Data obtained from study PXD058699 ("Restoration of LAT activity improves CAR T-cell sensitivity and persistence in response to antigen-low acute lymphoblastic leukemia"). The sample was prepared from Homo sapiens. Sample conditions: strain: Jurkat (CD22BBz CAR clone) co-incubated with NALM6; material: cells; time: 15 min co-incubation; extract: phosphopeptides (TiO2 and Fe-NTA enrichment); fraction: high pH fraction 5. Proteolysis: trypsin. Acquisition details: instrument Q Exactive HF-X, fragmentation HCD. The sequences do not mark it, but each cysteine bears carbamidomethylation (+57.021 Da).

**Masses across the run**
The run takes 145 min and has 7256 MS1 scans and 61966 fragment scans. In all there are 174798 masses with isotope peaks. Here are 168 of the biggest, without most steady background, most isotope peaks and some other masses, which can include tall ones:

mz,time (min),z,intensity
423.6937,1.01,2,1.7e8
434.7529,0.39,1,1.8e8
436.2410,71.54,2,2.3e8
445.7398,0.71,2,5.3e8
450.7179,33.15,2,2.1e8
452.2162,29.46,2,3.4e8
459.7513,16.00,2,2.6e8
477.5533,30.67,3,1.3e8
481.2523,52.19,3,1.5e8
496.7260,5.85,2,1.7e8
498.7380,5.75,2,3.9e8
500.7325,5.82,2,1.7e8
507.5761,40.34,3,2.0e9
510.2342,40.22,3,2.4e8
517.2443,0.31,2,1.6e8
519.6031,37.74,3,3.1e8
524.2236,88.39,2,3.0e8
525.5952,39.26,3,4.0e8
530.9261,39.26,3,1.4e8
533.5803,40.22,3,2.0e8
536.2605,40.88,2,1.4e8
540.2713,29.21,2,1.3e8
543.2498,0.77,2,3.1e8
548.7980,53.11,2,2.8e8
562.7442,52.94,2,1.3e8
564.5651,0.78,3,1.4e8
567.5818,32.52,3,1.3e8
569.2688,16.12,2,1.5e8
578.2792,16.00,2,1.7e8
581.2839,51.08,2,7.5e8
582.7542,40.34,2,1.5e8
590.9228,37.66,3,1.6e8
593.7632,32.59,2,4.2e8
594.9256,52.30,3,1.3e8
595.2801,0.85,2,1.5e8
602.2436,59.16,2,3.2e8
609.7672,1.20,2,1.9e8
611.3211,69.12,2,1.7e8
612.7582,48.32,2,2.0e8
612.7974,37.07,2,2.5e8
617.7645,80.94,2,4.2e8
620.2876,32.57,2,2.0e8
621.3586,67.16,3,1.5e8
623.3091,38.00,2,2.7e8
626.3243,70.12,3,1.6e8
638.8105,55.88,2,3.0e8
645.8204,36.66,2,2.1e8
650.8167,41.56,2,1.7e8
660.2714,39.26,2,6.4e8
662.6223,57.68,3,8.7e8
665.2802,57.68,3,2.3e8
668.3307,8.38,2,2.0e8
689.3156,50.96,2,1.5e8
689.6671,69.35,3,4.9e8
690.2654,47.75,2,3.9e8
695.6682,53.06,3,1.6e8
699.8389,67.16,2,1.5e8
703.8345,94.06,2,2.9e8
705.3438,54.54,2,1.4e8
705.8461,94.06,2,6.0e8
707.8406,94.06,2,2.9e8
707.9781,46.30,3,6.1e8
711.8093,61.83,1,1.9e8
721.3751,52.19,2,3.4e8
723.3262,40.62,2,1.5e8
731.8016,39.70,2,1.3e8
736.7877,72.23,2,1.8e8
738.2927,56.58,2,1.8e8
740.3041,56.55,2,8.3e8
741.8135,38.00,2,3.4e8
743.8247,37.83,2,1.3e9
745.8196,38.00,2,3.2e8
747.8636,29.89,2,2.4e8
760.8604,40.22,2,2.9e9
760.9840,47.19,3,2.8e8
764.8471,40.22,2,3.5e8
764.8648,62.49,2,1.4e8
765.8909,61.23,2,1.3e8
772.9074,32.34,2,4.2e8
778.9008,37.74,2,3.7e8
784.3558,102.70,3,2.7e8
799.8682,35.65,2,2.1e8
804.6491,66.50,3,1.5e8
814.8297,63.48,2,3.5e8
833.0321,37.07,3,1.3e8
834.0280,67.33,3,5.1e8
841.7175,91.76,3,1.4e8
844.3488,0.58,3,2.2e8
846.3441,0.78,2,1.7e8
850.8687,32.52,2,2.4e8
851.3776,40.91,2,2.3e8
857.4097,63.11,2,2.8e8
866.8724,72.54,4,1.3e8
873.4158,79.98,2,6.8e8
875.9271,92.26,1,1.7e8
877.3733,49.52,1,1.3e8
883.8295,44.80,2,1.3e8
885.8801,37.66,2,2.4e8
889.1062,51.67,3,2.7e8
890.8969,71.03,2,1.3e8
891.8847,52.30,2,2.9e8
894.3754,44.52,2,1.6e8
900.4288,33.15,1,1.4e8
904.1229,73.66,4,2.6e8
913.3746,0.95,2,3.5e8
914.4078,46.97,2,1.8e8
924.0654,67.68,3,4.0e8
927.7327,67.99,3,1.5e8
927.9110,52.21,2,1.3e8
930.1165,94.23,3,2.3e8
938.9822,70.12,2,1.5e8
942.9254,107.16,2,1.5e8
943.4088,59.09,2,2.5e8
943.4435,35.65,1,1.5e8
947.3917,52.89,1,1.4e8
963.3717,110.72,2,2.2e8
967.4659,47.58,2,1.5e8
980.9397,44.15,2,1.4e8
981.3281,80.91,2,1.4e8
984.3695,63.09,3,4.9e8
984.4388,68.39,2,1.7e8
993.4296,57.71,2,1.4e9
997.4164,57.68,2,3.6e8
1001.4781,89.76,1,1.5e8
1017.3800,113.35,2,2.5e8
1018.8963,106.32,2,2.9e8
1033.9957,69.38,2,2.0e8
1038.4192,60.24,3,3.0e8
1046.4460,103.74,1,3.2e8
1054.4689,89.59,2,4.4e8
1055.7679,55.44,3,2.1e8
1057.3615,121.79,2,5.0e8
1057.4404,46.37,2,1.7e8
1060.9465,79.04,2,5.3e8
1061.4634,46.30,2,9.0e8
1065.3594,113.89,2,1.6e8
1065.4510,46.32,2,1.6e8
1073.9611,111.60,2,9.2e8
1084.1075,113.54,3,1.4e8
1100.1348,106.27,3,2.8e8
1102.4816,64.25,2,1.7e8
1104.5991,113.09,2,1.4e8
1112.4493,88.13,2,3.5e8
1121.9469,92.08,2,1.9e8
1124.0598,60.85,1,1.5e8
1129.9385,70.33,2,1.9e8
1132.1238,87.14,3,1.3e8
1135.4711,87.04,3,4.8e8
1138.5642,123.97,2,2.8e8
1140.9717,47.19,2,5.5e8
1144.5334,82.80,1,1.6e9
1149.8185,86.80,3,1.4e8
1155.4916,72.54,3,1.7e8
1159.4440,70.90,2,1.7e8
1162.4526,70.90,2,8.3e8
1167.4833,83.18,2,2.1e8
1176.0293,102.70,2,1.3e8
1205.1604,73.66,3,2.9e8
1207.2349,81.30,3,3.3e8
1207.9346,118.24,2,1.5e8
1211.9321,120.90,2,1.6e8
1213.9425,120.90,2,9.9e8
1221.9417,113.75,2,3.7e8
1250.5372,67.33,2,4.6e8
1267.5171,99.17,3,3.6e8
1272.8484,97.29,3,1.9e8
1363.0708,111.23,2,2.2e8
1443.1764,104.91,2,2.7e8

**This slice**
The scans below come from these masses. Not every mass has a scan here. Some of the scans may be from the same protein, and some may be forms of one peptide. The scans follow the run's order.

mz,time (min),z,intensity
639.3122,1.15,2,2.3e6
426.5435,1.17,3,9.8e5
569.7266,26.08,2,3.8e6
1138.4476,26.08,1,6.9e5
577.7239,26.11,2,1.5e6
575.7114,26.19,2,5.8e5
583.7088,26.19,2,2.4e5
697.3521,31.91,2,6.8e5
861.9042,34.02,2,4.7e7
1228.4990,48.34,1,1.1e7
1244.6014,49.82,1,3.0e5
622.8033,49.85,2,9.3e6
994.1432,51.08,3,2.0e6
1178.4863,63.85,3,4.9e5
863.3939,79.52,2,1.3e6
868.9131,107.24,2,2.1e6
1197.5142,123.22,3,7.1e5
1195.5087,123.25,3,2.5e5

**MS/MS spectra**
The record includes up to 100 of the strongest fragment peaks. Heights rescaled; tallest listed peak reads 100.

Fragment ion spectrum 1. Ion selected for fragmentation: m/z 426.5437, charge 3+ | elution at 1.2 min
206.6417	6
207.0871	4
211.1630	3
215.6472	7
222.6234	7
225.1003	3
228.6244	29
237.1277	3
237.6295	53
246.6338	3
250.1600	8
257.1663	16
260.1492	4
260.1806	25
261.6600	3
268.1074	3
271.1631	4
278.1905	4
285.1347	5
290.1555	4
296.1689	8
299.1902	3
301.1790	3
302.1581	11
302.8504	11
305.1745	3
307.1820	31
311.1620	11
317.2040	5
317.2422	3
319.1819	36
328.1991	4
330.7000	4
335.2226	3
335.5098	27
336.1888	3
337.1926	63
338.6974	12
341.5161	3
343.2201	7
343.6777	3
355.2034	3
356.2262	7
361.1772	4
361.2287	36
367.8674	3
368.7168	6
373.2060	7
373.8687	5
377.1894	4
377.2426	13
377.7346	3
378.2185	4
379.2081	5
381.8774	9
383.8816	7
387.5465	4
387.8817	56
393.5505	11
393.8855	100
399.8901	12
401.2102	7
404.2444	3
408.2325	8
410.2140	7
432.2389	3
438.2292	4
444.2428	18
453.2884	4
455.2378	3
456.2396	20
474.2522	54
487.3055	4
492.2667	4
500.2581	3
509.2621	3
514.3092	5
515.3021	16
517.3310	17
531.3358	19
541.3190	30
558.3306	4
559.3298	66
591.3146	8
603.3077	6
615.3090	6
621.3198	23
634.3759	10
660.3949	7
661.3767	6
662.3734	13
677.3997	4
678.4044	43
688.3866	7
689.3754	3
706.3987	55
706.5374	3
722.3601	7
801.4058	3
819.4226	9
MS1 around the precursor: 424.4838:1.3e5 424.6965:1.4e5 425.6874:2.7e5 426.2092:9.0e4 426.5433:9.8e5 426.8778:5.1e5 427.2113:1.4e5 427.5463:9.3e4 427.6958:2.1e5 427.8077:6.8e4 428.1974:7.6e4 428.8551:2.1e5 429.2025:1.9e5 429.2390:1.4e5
Sequence: R[Label:13C(6)]PTPTFHSS[Phospho]R[Label:13C(6)] (prob. 0.85); or R[Label:13C(6)]PTPTFHS[Phospho]SR[Label:13C(6)] (prob. 0.10)
From: Microtubule-actin cross-linking factor 1, isoforms 1/2/3/4/5 (MACF1, Q9UPN3)
Ion assignments, assuming the first: 260.18 (b2) | 361.23 (b3) | 559.33 (b5) | 706.40 (b6) | 250.16 (y2-H3PO4) | 337.19 (y3-H3PO4) | 474.25 (y4-H3PO4) | 237.63 (y4-H3PO4^2) | 621.32 (y5-H3PO4) | 311.16 (y5-H3PO4^2) | 722.36 (y6-H3PO4) | 819.42 (y7-H3PO4) | 410.21 (y7-H3PO4^2) | 509.26 (y9-H3PO4^2) | 343.22 (b3-H2O) | 541.32 (b5-H2O) | 271.16 (b5-H2O^2) | 688.39 (b6-H2O) | 689.38 (b6-NH3) | 500.26 (b9-H3PO4^2) | 531.34 (a5) | 678.40 (a6) | 393.89 (p-H3PO4^3) | 207.09 (internal HS-H2O) | 225.10 (internal HS) | 285.13 (internal FH)

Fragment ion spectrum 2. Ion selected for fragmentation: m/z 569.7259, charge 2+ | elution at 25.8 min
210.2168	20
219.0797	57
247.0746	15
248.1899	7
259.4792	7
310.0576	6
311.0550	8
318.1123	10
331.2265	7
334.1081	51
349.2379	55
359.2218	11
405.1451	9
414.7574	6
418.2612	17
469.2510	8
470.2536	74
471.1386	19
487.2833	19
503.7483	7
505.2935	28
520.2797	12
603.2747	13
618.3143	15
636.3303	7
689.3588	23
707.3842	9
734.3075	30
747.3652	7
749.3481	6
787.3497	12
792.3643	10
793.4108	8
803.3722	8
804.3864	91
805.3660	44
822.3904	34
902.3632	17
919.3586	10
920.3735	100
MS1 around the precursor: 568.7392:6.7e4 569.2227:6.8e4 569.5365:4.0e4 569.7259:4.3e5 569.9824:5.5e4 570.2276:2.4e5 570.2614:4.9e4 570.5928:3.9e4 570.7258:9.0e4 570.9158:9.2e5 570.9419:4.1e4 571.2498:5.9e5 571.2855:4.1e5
Sequence: SMDAMSS[Phospho]PTK[Label:2H(4)] (prob. 0.90); or SMDAMS[Phospho]SPTK[Label:2H(4)] (prob. 0.05)
From: Microtubule-actin cross-linking factor 1, isoforms 1/2/3/4/5 (MACF1, Q9UPN3)
Ion assignments, assuming the first: 349.24 (y3) | 603.27 (y5) | 734.31 (y6) | 920.37 (y8) | 219.08 (b2) | 334.11 (b3) | 405.15 (b4) | 331.23 (y3-H2O) | 418.26 (y4-H3PO4) | 505.29 (y5-H3PO4) | 636.33 (y6-H3PO4) | 787.35 (y7-H2O) | 822.39 (y8-H3PO4) | 902.36 (y8-H2O) | 247.07 (internal MD) | 318.11 (internal MDA)

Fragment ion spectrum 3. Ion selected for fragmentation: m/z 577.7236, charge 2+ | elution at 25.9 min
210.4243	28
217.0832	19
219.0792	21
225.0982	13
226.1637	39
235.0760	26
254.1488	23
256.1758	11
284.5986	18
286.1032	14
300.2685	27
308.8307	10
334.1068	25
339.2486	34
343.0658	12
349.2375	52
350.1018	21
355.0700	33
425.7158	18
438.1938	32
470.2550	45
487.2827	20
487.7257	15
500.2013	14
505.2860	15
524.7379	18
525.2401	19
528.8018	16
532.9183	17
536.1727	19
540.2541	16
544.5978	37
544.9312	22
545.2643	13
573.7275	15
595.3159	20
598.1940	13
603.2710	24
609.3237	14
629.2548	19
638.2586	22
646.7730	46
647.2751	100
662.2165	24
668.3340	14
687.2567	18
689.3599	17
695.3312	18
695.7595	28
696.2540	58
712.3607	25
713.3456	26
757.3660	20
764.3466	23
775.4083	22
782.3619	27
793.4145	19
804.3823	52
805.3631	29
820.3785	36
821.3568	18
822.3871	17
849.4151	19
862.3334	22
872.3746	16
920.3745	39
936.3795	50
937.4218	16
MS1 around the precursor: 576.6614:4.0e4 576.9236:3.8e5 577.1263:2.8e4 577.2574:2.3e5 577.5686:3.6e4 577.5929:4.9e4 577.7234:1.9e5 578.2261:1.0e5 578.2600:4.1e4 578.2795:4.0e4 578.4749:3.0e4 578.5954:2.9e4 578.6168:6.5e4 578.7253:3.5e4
Sequence: SM[Oxidation]DAMS[Phospho]SPTK[Label:2H(4)] (prob. 0.15); or SMDAM[Oxidation]SS[Phospho]PTK[Label:2H(4)] (prob. 0.05); or SMDAM[Oxidation]S[Phospho]SPTK[Label:2H(4)] (prob. 0.05); or none of these (prob. 0.75)
From: Microtubule-actin cross-linking factor 1, isoforms 1/2/3/4/5 (MACF1, Q9UPN3), if the peptide is right
Ion assignments, assuming the first: 349.24 (y3) | 603.27 (y5) | 920.37 (y8) | 235.08 (b2) | 350.10 (b3) | 505.29 (y5-H3PO4) | 822.39 (y8-H3PO4) | 286.10 (b3-CH4SO)

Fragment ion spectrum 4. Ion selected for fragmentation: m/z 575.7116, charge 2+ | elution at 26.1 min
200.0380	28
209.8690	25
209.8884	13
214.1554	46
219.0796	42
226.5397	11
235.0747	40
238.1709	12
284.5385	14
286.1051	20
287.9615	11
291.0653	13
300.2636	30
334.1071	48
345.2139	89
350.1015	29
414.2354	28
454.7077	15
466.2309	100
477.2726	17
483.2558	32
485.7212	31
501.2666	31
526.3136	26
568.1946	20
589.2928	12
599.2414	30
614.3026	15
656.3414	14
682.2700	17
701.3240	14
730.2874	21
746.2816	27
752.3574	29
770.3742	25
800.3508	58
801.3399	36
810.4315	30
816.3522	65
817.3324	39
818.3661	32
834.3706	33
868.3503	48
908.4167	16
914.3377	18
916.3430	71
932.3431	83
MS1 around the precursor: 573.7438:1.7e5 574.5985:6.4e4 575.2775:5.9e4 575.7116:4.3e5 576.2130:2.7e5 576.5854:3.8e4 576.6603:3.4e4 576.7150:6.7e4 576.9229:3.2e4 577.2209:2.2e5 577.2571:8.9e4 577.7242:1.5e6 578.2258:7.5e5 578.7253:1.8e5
Compared with scan 2, this peptide measures about 11.97 Da heavier. The peaks in common include scan 2's b2 and b3. Moved by the same mass: that scan's y6 to 746.28, y8 to 932.34.
Sequence: SMDAM[Oxidation]SS[Phospho]PTK (prob. 0.90); or SMDAM[Oxidation]S[Phospho]SPTK (prob. 0.05)
From: Microtubule-actin cross-linking factor 1, isoforms 1/2/3/4/5 (MACF1, Q9UPN3)
Ion assignments, assuming the first: 345.21 (y3) | 599.24 (y5) | 746.28 (y6) | 932.34 (y8) | 219.08 (b2) | 334.11 (b3) | 414.24 (y4-H3PO4) | 501.27 (y5-H3PO4) | 834.37 (y8-H3PO4) | 868.35 (y8-CH4SO) | 914.34 (y8-H2O)

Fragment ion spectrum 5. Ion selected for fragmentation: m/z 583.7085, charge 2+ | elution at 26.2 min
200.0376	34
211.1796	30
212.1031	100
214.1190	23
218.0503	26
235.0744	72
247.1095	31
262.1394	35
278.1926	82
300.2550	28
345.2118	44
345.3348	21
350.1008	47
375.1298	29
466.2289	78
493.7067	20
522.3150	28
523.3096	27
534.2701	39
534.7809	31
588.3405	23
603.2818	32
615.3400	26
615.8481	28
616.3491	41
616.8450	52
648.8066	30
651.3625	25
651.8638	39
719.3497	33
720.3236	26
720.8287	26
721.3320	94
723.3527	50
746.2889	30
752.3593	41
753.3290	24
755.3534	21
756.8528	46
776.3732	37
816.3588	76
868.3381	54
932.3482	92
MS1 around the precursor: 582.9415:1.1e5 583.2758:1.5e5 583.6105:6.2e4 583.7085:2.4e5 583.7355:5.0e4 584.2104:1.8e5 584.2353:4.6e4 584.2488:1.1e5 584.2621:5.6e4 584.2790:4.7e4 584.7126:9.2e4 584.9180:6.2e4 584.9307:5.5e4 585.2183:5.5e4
Against scan 4, the neutral mass is about 15.99 Da heavier. Shared peaks include scan 4's y3, y6 and y8. Moved by the same mass: scan 4's b2 to 235.07, b3 to 350.10.
Sequence: SM[Oxidation]DAM[Oxidation]SS[Phospho]PTK (prob. 0.70); or SM[Oxidation]DAM[Oxidation]S[Phospho]SPTK (prob. 0.20)
From: Microtubule-actin cross-linking factor 1, isoforms 1/2/3/4/5 (MACF1, Q9UPN3)
Ion assignments, assuming the first: 345.21 (y3) | 746.29 (y6) | 932.35 (y8) | 235.07 (b2) | 350.10 (b3) | 719.35 (y7-H3PO4) | 868.34 (y8-CH4SO)

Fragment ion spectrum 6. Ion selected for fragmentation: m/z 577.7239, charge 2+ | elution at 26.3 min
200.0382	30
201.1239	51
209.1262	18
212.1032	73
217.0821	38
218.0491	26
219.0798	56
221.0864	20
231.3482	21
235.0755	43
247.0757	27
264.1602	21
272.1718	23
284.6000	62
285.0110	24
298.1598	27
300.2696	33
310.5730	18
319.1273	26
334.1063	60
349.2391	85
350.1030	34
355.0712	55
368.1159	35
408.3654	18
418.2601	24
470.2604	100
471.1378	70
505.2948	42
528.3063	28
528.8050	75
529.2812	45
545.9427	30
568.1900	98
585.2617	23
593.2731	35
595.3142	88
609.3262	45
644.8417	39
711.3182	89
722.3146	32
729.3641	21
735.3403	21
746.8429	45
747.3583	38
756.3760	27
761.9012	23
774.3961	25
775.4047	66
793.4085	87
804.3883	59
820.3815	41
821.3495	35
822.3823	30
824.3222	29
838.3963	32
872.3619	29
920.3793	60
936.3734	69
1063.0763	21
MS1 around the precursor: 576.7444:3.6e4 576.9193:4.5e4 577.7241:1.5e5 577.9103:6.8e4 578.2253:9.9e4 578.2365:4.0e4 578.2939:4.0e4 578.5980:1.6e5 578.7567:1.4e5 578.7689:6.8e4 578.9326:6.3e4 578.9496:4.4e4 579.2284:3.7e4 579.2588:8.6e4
Relative to scan 4, the neutral mass is about 4.02 Da heavier. Shared peaks include that scan's b2 and b3. Moved by the same mass: scan 4's y3 to 349.24, y8 to 936.37.
Sequence: SMDAM[Oxidation]SS[Phospho]PTK[Label:2H(4)] (prob. 0.55); or SMDAM[Oxidation]S[Phospho]SPTK[Label:2H(4)] (prob. 0.05); or none of these (prob. 0.40)
From: Microtubule-actin cross-linking factor 1, isoforms 1/2/3/4/5 (MACF1, Q9UPN3), if the peptide is right
Ion assignments, assuming the first: 349.24 (y3) | 821.35 (y7) | 936.37 (y8) | 219.08 (b2) | 334.11 (b3) | 418.26 (y4-H3PO4) | 505.29 (y5-H3PO4) | 585.26 (y5-H2O) | 838.40 (y8-H3PO4)

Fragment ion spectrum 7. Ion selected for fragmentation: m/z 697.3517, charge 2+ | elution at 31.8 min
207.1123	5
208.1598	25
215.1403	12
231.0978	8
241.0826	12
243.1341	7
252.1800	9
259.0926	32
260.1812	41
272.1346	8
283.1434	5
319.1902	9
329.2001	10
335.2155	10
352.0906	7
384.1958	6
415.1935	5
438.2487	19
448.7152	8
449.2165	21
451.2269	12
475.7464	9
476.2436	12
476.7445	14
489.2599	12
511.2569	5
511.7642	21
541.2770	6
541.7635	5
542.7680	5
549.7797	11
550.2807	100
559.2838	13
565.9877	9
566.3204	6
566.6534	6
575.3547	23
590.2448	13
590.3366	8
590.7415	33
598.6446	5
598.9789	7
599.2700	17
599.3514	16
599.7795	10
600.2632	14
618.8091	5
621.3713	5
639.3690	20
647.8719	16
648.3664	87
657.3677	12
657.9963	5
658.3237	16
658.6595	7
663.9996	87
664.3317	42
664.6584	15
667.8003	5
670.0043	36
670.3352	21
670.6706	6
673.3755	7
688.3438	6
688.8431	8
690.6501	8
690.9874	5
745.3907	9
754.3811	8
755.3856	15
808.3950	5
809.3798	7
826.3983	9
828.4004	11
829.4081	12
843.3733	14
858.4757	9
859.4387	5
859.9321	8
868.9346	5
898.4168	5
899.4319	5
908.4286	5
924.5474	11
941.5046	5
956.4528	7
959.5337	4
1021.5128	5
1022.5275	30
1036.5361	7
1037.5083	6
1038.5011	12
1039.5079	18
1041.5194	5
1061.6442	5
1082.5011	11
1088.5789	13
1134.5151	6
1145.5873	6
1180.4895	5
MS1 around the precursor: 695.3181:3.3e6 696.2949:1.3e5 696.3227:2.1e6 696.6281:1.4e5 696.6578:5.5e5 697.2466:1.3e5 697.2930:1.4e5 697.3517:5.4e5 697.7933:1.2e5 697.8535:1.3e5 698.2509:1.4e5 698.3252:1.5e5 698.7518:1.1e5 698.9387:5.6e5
Sequence: R[Label:13C(6)]PSSS[Phospho]EIITEGK[Label:2H(4)] (prob. 0.40); or R[Label:13C(6)]PS[Phospho]SSEIITEGK[Label:2H(4)] (prob. 0.35); or R[Label:13C(6)]PSS[Phospho]SEIITEGK[Label:2H(4)] (prob. 0.20)
From: Sentrin-specific protease 7 (SENP7, Q9BQF6)
Ion assignments, assuming the first: 208.16 (y2) | 438.25 (y4) | 1134.52 (y10) | 260.18 (b2) | 843.37 (b7) | 956.45 (b8) | 319.19 (y3-H2O) | 1036.54 (y10-H3PO4) | 329.20 (b3-H2O) | 745.39 (b7-H3PO4) | 858.48 (b8-H3PO4) | 959.53 (b9-H3PO4) | 1088.58 (b10-H3PO4) | 1145.59 (b11-H3PO4) | 648.37 (p-H3PO4^2) | 688.34 (p-H2O^2) | 688.84 (p-NH3^2)

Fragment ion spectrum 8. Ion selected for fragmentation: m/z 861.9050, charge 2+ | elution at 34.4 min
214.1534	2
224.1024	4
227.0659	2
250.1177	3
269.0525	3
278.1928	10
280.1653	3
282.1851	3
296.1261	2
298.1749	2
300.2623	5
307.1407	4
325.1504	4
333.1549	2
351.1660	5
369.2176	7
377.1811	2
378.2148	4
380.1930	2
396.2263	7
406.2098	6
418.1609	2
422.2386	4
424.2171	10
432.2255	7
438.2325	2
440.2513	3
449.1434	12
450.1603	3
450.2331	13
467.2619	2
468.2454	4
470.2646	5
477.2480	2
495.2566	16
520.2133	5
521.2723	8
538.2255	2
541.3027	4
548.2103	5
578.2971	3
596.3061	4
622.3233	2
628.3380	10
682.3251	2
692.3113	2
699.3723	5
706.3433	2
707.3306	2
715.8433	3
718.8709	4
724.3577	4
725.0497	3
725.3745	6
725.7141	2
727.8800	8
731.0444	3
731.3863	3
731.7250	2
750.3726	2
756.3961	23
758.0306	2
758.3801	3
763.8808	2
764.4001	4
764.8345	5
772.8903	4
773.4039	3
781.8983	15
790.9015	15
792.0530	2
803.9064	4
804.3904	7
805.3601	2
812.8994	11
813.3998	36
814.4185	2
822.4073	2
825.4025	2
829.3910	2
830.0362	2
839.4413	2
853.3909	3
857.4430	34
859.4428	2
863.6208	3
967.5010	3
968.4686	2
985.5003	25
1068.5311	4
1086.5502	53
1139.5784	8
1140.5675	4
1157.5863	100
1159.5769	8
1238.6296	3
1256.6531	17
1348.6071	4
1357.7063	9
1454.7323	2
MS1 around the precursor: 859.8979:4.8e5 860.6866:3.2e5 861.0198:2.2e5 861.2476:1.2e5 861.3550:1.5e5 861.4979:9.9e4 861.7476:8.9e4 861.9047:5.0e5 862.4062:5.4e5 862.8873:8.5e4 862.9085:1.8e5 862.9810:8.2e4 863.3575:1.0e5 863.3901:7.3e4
Sequence: TS[Phospho]PTVATQTGASATSTR[Label:13C(6)] (prob. 0.85); or T[Phospho]SPTVATQTGASATSTR[Label:13C(6)] (prob. 0.10)
From: Protein FAM117B (FAM117B, Q6P1L5)
Ion assignments, assuming the first: 282.19 (y2) | 369.22 (y3) | 470.26 (y4) | 541.30 (y5) | 628.34 (y6) | 699.37 (y7) | 756.40 (y8) | 857.44 (y9) | 985.50 (y10) | 1086.55 (y11) | 1157.59 (y12) | 1256.65 (y13) | 1357.71 (y14) | 1454.73 (y15) | 727.88 (y15^2) | 269.05 (b2) | 839.44 (y9-H2O) | 967.50 (y10-H2O) | 968.47 (y10-NH3) | 1068.53 (y11-H2O) | 1139.58 (y12-H2O) | 1140.57 (y12-NH3) | 1238.63 (y13-H2O) | 718.87 (y15-H2O^2) | 449.14 (b4-H2O) | 468.25 (b5-H3PO4) | 548.21 (b5-H2O) | 853.39 (p-NH3^2) | 280.17 (internal PTV-H2O) | 298.17 (internal PTV)

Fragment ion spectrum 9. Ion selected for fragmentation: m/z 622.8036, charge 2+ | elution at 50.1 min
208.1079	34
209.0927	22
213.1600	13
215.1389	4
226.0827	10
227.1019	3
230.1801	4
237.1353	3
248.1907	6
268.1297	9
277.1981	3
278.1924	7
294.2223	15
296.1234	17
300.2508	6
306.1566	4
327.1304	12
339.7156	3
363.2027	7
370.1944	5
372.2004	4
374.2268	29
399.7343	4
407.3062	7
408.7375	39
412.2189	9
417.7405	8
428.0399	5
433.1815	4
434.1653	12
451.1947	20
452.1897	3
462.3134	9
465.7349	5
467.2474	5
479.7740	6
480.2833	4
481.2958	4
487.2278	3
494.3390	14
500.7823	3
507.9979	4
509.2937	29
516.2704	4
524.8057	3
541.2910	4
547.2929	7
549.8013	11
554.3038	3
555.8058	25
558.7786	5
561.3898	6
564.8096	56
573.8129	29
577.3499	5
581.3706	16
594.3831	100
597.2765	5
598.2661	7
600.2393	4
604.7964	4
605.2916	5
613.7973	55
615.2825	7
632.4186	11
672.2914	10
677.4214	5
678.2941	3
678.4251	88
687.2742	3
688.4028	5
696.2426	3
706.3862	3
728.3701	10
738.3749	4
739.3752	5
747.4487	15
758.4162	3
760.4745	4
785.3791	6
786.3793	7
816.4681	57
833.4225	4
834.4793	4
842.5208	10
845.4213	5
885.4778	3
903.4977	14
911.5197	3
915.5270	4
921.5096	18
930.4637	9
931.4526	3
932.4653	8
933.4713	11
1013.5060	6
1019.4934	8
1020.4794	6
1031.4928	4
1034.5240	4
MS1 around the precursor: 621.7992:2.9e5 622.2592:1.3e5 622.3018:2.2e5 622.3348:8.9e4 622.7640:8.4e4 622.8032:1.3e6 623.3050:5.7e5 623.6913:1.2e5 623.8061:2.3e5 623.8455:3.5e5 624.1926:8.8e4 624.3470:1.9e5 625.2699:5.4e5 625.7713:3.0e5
Sequence: QPSSS[Phospho]PSSIIR[Label:13C(6)] (prob. 0.99)
From: Protein FAM117B (FAM117B, Q6P1L5)
Ion assignments: 294.22 (y2) | 407.31 (y3) | 494.34 (y4) | 581.37 (y5) | 678.43 (y6) | 339.72 (y6^2) | 845.42 (y7) | 932.47 (y8) | 1019.49 (y9) | 558.78 (y10^2) | 277.20 (y2-NH3) | 747.45 (y7-H3PO4) | 374.23 (y7-H3PO4^2) | 834.48 (y8-H3PO4) | 417.74 (y8-H3PO4^2) | 921.51 (y9-H3PO4) | 208.11 (b2-H2O) | 209.09 (b2-NH3) | 296.12 (b3-NH3) | 573.81 (p-H3PO4^2) | 613.80 (p-H2O^2)

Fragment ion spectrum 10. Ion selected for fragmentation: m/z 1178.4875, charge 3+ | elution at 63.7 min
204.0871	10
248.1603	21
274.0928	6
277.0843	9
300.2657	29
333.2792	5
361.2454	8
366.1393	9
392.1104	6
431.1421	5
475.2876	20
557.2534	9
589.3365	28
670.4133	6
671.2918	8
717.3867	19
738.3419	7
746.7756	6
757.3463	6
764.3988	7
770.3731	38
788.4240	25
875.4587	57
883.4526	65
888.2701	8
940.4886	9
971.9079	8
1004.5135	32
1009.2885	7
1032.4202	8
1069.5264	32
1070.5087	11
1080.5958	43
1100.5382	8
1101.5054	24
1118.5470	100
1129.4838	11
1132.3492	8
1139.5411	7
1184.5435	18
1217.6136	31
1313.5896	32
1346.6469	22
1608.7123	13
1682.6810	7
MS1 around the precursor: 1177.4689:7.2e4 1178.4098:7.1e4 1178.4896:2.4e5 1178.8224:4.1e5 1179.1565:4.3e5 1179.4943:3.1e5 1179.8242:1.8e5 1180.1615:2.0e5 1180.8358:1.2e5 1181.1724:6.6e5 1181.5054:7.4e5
Sequence: KPDSENVLGEDESS[Phospho]DDQDM[Oxidation]EVNESAQNNLTK (prob. 0.55); or KPDSENVLGEDES[Phospho]SDDQDM[Oxidation]EVNESAQNNLTK (prob. 0.40)
From: UNC93-like protein MFSD11 (MFSD11, O43934)
Ion assignments, assuming the first: 248.16 (y2) | 361.25 (y3) | 475.29 (y4) | 589.34 (y5) | 717.39 (y6) | 788.42 (y7) | 875.46 (y8) | 1004.51 (y9) | 1118.55 (y10) | 1217.61 (y11) | 1346.65 (y12) | 1608.71 (y14) | 557.25 (b5) | 671.29 (b6) | 770.37 (b7) | 883.45 (b8) | 940.49 (b9) | 1069.53 (b10) | 1184.54 (b11) | 1313.59 (b12) | 1100.54 (y10-H2O) | 1101.51 (y10-NH3) | 738.34 (y13-H2O^2) | 971.91 (b18-H3PO4^2) | 277.08 (internal M[Oxidation]E) | 392.11 (internal DM[Oxidation]E) | 431.14 (internal GEDE)

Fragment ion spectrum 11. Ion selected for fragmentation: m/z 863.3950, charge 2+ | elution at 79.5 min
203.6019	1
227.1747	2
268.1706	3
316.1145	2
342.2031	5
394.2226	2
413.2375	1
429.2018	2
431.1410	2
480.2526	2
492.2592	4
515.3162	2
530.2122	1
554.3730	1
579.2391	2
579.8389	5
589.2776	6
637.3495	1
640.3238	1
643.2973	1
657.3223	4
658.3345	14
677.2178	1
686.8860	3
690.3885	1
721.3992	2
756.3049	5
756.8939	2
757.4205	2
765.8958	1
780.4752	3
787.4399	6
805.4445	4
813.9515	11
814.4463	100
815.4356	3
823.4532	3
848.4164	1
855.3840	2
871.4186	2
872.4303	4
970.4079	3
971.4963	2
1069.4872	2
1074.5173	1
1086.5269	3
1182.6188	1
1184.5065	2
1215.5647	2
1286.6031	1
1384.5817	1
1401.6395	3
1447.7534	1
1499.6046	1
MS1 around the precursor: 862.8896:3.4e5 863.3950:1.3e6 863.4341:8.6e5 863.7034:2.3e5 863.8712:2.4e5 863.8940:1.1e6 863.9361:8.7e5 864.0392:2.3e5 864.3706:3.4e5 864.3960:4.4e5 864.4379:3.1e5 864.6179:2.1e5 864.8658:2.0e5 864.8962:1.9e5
Sequence: LLDAEDVDVPS[Phospho]PDEK[Label:2H(4)] (prob. 0.99)
From: Microtubule-actin cross-linking factor 1, isoforms 1/2/3/4/5 (MACF1, Q9UPN3)
Ion assignments: 492.26 (y4) | 756.30 (y6) | 855.38 (y7) | 970.41 (y8) | 1069.49 (y9) | 1184.51 (y10) | 1384.58 (y12) | 1499.60 (y13) | 227.17 (b2) | 342.20 (b3) | 413.24 (b4) | 871.42 (b8) | 658.33 (y6-H3PO4) | 872.43 (y8-H3PO4) | 971.50 (y9-H3PO4) | 1086.53 (y10-H3PO4) | 1215.56 (y11-H3PO4) | 1286.60 (y12-H3PO4) | 1401.64 (y13-H3PO4) | 316.11 (internal DAE) | 431.14 (internal DAED)

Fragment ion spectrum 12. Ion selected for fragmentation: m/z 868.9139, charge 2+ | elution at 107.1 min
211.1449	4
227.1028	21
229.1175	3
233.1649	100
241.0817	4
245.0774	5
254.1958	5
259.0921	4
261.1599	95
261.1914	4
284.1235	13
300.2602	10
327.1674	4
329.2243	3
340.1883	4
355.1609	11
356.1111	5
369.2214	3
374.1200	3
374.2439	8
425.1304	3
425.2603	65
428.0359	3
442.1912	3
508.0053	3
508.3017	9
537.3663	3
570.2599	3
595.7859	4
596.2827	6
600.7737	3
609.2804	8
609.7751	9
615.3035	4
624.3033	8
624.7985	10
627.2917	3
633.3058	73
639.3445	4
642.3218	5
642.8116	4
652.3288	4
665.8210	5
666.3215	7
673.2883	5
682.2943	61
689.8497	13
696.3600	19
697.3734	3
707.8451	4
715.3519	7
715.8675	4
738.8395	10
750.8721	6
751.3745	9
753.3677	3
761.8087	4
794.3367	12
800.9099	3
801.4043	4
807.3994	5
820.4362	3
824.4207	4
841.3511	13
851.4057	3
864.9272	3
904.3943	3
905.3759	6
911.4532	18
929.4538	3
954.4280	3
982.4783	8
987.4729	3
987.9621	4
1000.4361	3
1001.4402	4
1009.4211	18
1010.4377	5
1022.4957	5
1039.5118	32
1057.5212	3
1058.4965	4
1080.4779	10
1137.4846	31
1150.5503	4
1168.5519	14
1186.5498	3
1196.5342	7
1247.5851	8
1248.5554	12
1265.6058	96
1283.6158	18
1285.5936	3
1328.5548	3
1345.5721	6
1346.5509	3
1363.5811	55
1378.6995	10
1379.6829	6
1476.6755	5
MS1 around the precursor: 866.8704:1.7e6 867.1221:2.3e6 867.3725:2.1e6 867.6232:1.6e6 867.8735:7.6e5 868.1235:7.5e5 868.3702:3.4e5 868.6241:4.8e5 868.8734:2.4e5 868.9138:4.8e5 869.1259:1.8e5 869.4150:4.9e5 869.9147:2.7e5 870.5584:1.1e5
Sequence: FILPEGASQGMT[Phospho]PFR[Label:13C(6)] (prob. 0.99)
From: Microtubule-actin cross-linking factor 1, isoforms 1/2/3/4/5 (MACF1, Q9UPN3)
Ion assignments: 425.26 (y3) | 794.34 (y6) | 1009.42 (y8) | 1137.48 (y10) | 1363.58 (y12) | 682.29 (y12^2) | 1476.68 (y13) | 738.84 (y13^2) | 261.16 (b2) | 374.24 (b3) | 508.30 (y4-H3PO4) | 696.36 (y6-H3PO4) | 824.42 (y7-H3PO4) | 905.38 (y7-NH3) | 911.45 (y8-H3PO4) | 982.48 (y9-H3PO4) | 1039.51 (y10-H3PO4) | 1168.55 (y11-H3PO4) | 1265.61 (y12-H3PO4) | 1345.57 (y12-H2O) | 1346.55 (y12-NH3) | 633.31 (y12-H3PO4^2) | 673.29 (y12-H2O^2) | 1378.70 (y13-H3PO4) | 689.85 (y13-H3PO4^2) | 639.34 (b6-H2O) | 233.16 (a2) | 211.14 (internal LP) | 227.10 (internal PE) | 284.12 (internal PEG) | 340.19 (internal LPE) | 355.16 (internal PEGA) | 442.19 (internal PEGAS)

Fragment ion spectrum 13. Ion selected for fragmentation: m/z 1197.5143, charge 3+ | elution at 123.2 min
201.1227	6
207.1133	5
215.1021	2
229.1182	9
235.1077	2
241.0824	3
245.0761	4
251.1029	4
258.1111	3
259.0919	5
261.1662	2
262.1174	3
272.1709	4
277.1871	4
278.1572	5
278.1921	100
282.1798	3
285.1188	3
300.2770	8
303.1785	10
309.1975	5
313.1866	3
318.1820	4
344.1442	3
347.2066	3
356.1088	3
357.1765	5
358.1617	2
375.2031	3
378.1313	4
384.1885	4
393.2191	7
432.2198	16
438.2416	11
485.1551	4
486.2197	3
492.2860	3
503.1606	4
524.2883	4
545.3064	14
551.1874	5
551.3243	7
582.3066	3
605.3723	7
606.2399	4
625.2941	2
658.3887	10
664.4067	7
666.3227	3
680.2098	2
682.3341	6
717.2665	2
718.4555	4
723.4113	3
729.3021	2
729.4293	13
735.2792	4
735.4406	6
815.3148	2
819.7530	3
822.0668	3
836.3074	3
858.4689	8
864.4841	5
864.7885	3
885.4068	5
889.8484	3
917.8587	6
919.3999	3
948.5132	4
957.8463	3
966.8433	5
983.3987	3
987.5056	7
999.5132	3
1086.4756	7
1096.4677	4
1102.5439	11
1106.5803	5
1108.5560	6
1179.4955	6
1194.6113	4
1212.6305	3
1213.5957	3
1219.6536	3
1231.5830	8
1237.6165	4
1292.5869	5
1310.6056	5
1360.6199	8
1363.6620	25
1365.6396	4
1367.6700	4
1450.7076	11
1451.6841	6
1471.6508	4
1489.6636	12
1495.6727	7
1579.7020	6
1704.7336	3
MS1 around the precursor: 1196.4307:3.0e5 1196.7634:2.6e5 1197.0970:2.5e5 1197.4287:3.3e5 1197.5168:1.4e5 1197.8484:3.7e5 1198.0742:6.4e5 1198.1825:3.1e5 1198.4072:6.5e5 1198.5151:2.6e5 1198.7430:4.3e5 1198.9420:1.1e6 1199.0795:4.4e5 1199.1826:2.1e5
Sequence: S[Phospho]QSVS[Phospho]PTSFLTISNEGSEESPCSADDLLVDPR[Label:13C(6)] (prob. 0.55); or SQS[Phospho]VS[Phospho]PTSFLTISNEGSEESPCSADDLLVDPR[Label:13C(6)] (prob. 0.20); or S[Phospho]QSVSPTS[Phospho]FLTISNEGSEESPCSADDLLVDPR[Label:13C(6)] (prob. 0.05); or SQSVS[Phospho]PTS[Phospho]FLTISNEGSEESPCSADDLLVDPR[Label:13C(6)] (prob. 0.05); or none of these (prob. 0.15)
From: Protein FAM117B (FAM117B, Q6P1L5)
Ion assignments, assuming the first: 278.19 (y2) | 393.22 (y3) | 492.29 (y4) | 605.37 (y5) | 718.46 (y6) | 948.51 (y8) | 1106.58 (y10) | 1363.66 (y12) | 682.33 (y12^2) | 1450.71 (y13) | 261.17 (y2-NH3) | 625.29 (y11-NH3^2) | 285.12 (b3-H3PO4) | 384.19 (b4-H3PO4) | 551.19 (b5-H3PO4) | 1096.47 (b10-H3PO4) | 1310.61 (b12-H3PO4) | 344.14 (internal DDL)

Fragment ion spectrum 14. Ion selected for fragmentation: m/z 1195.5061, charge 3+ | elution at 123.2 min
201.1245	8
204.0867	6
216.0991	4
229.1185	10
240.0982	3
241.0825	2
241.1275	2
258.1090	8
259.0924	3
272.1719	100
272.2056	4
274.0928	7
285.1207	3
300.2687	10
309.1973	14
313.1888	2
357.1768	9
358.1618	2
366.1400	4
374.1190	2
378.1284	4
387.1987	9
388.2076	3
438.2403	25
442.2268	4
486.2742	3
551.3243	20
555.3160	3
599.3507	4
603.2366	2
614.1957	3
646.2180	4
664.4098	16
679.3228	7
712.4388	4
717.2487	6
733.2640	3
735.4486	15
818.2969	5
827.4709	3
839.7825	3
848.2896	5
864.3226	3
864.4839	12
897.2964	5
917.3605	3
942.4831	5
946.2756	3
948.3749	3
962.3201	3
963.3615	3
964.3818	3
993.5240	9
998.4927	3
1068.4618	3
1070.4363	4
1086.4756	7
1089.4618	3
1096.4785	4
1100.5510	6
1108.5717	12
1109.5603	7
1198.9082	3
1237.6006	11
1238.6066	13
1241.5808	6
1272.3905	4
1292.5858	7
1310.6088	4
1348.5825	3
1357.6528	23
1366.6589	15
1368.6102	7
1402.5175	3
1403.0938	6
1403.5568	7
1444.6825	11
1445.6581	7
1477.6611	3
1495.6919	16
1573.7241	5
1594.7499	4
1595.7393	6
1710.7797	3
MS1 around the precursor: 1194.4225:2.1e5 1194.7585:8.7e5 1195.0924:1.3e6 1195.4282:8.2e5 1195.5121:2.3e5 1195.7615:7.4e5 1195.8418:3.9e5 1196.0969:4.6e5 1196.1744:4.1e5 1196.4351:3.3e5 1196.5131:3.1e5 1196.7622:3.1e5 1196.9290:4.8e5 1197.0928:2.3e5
Sequence: SQS[Phospho]VS[Phospho]PTSFLTISNEGSEESPCSADDLLVDPR (prob. 0.20); or SQSVS[Phospho]PTS[Phospho]FLTISNEGSEESPCSADDLLVDPR (prob. 0.20); or SQSVS[Phospho]PTSFLT[Phospho]ISNEGSEESPCSADDLLVDPR (prob. 0.05); or SQS[Phospho]VSPTS[Phospho]FLTISNEGSEESPCSADDLLVDPR (prob. 0.05); or none of these (prob. 0.50)
From: Protein FAM117B (FAM117B, Q6P1L5), if the peptide is right
Ion assignments, assuming the first: 272.17 (y2) | 387.20 (y3) | 486.27 (y4) | 599.35 (y5) | 712.44 (y6) | 827.47 (y7) | 942.48 (y8) | 1100.55 (y10) | 1357.65 (y12) | 679.32 (y12^2) | 1444.68 (y13) | 1573.72 (y14) | 216.10 (b2) | 285.12 (b3-H3PO4) | 1096.48 (b10-H3PO4) | 1310.61 (b12-H3PO4) | 646.22 (internal PCSADD)

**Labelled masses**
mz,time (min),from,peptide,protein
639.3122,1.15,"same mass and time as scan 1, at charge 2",R[Label:13C(6)]PTPTFHSS[Phospho]R[Label:13C(6)] (site uncertain),MACF1
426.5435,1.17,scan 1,R[Label:13C(6)]PTPTFHSS[Phospho]R[Label:13C(6)] (site uncertain),MACF1
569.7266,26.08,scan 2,SMDAMSS[Phospho]PTK[Label:2H(4)] (site uncertain),MACF1
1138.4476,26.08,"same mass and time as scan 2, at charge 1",SMDAMSS[Phospho]PTK[Label:2H(4)] (site uncertain),MACF1
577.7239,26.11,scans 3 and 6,SMDAM[Oxidation]SS[Phospho]PTK[Label:2H(4)] (uncertain),"MACF1, if the peptide is right"
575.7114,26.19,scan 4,SMDAM[Oxidation]SS[Phospho]PTK (site uncertain),MACF1
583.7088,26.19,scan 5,SM[Oxidation]DAM[Oxidation]SS[Phospho]PTK (site uncertain),MACF1
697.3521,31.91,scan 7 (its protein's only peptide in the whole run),R[Label:13C(6)]PSSS[Phospho]EIITEGK[Label:2H(4)] (site uncertain),SENP7 (rests on one peptide)
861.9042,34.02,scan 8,TS[Phospho]PTVATQTGASATSTR[Label:13C(6)] (site uncertain),FAM117B
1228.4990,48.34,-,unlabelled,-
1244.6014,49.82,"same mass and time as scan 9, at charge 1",QPSSS[Phospho]PSSIIR[Label:13C(6)],FAM117B
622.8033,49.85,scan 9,QPSSS[Phospho]PSSIIR[Label:13C(6)],FAM117B
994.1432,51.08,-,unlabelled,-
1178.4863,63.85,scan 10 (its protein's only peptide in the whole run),KPDSENVLGEDESS[Phospho]DDQDM[Oxidation]EVNESAQNNLTK (site uncertain),MFSD11 (rests on one peptide)
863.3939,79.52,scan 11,LLDAEDVDVPS[Phospho]PDEK[Label:2H(4)],MACF1
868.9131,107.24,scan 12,FILPEGASQGMT[Phospho]PFR[Label:13C(6)],MACF1
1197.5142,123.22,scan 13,S[Phospho]QSVS[Phospho]PTSFLTISNEGSEESPCSADDLLVDPR[Label:13C(6)] (site uncertain),FAM117B
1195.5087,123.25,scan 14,SQS[Phospho]VS[Phospho]PTSFLTISNEGSEESPCSADDLLVDPR (only a guess),"FAM117B, if the peptide is right"

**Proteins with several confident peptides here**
- Scans 1, 2, 4, 5, 11 and 12: 4 peptides of Microtubule-actin cross-linking factor 1, isoforms 1/2/3/4/5 (MACF1, Q9UPN3). These scans cover residues 270-284, 4490-4499, 7202-7216 and 7271-7280 of its 7388 residues. Scans 3 and 6 may belong here too.
- Scans 8, 9 and 13: 3 peptides of Protein FAM117B (FAM117B, Q6P1L5). These scans cover residues 105-121, 206-216 and 410-441 of its 589 residues. Scan 14 may belong here too.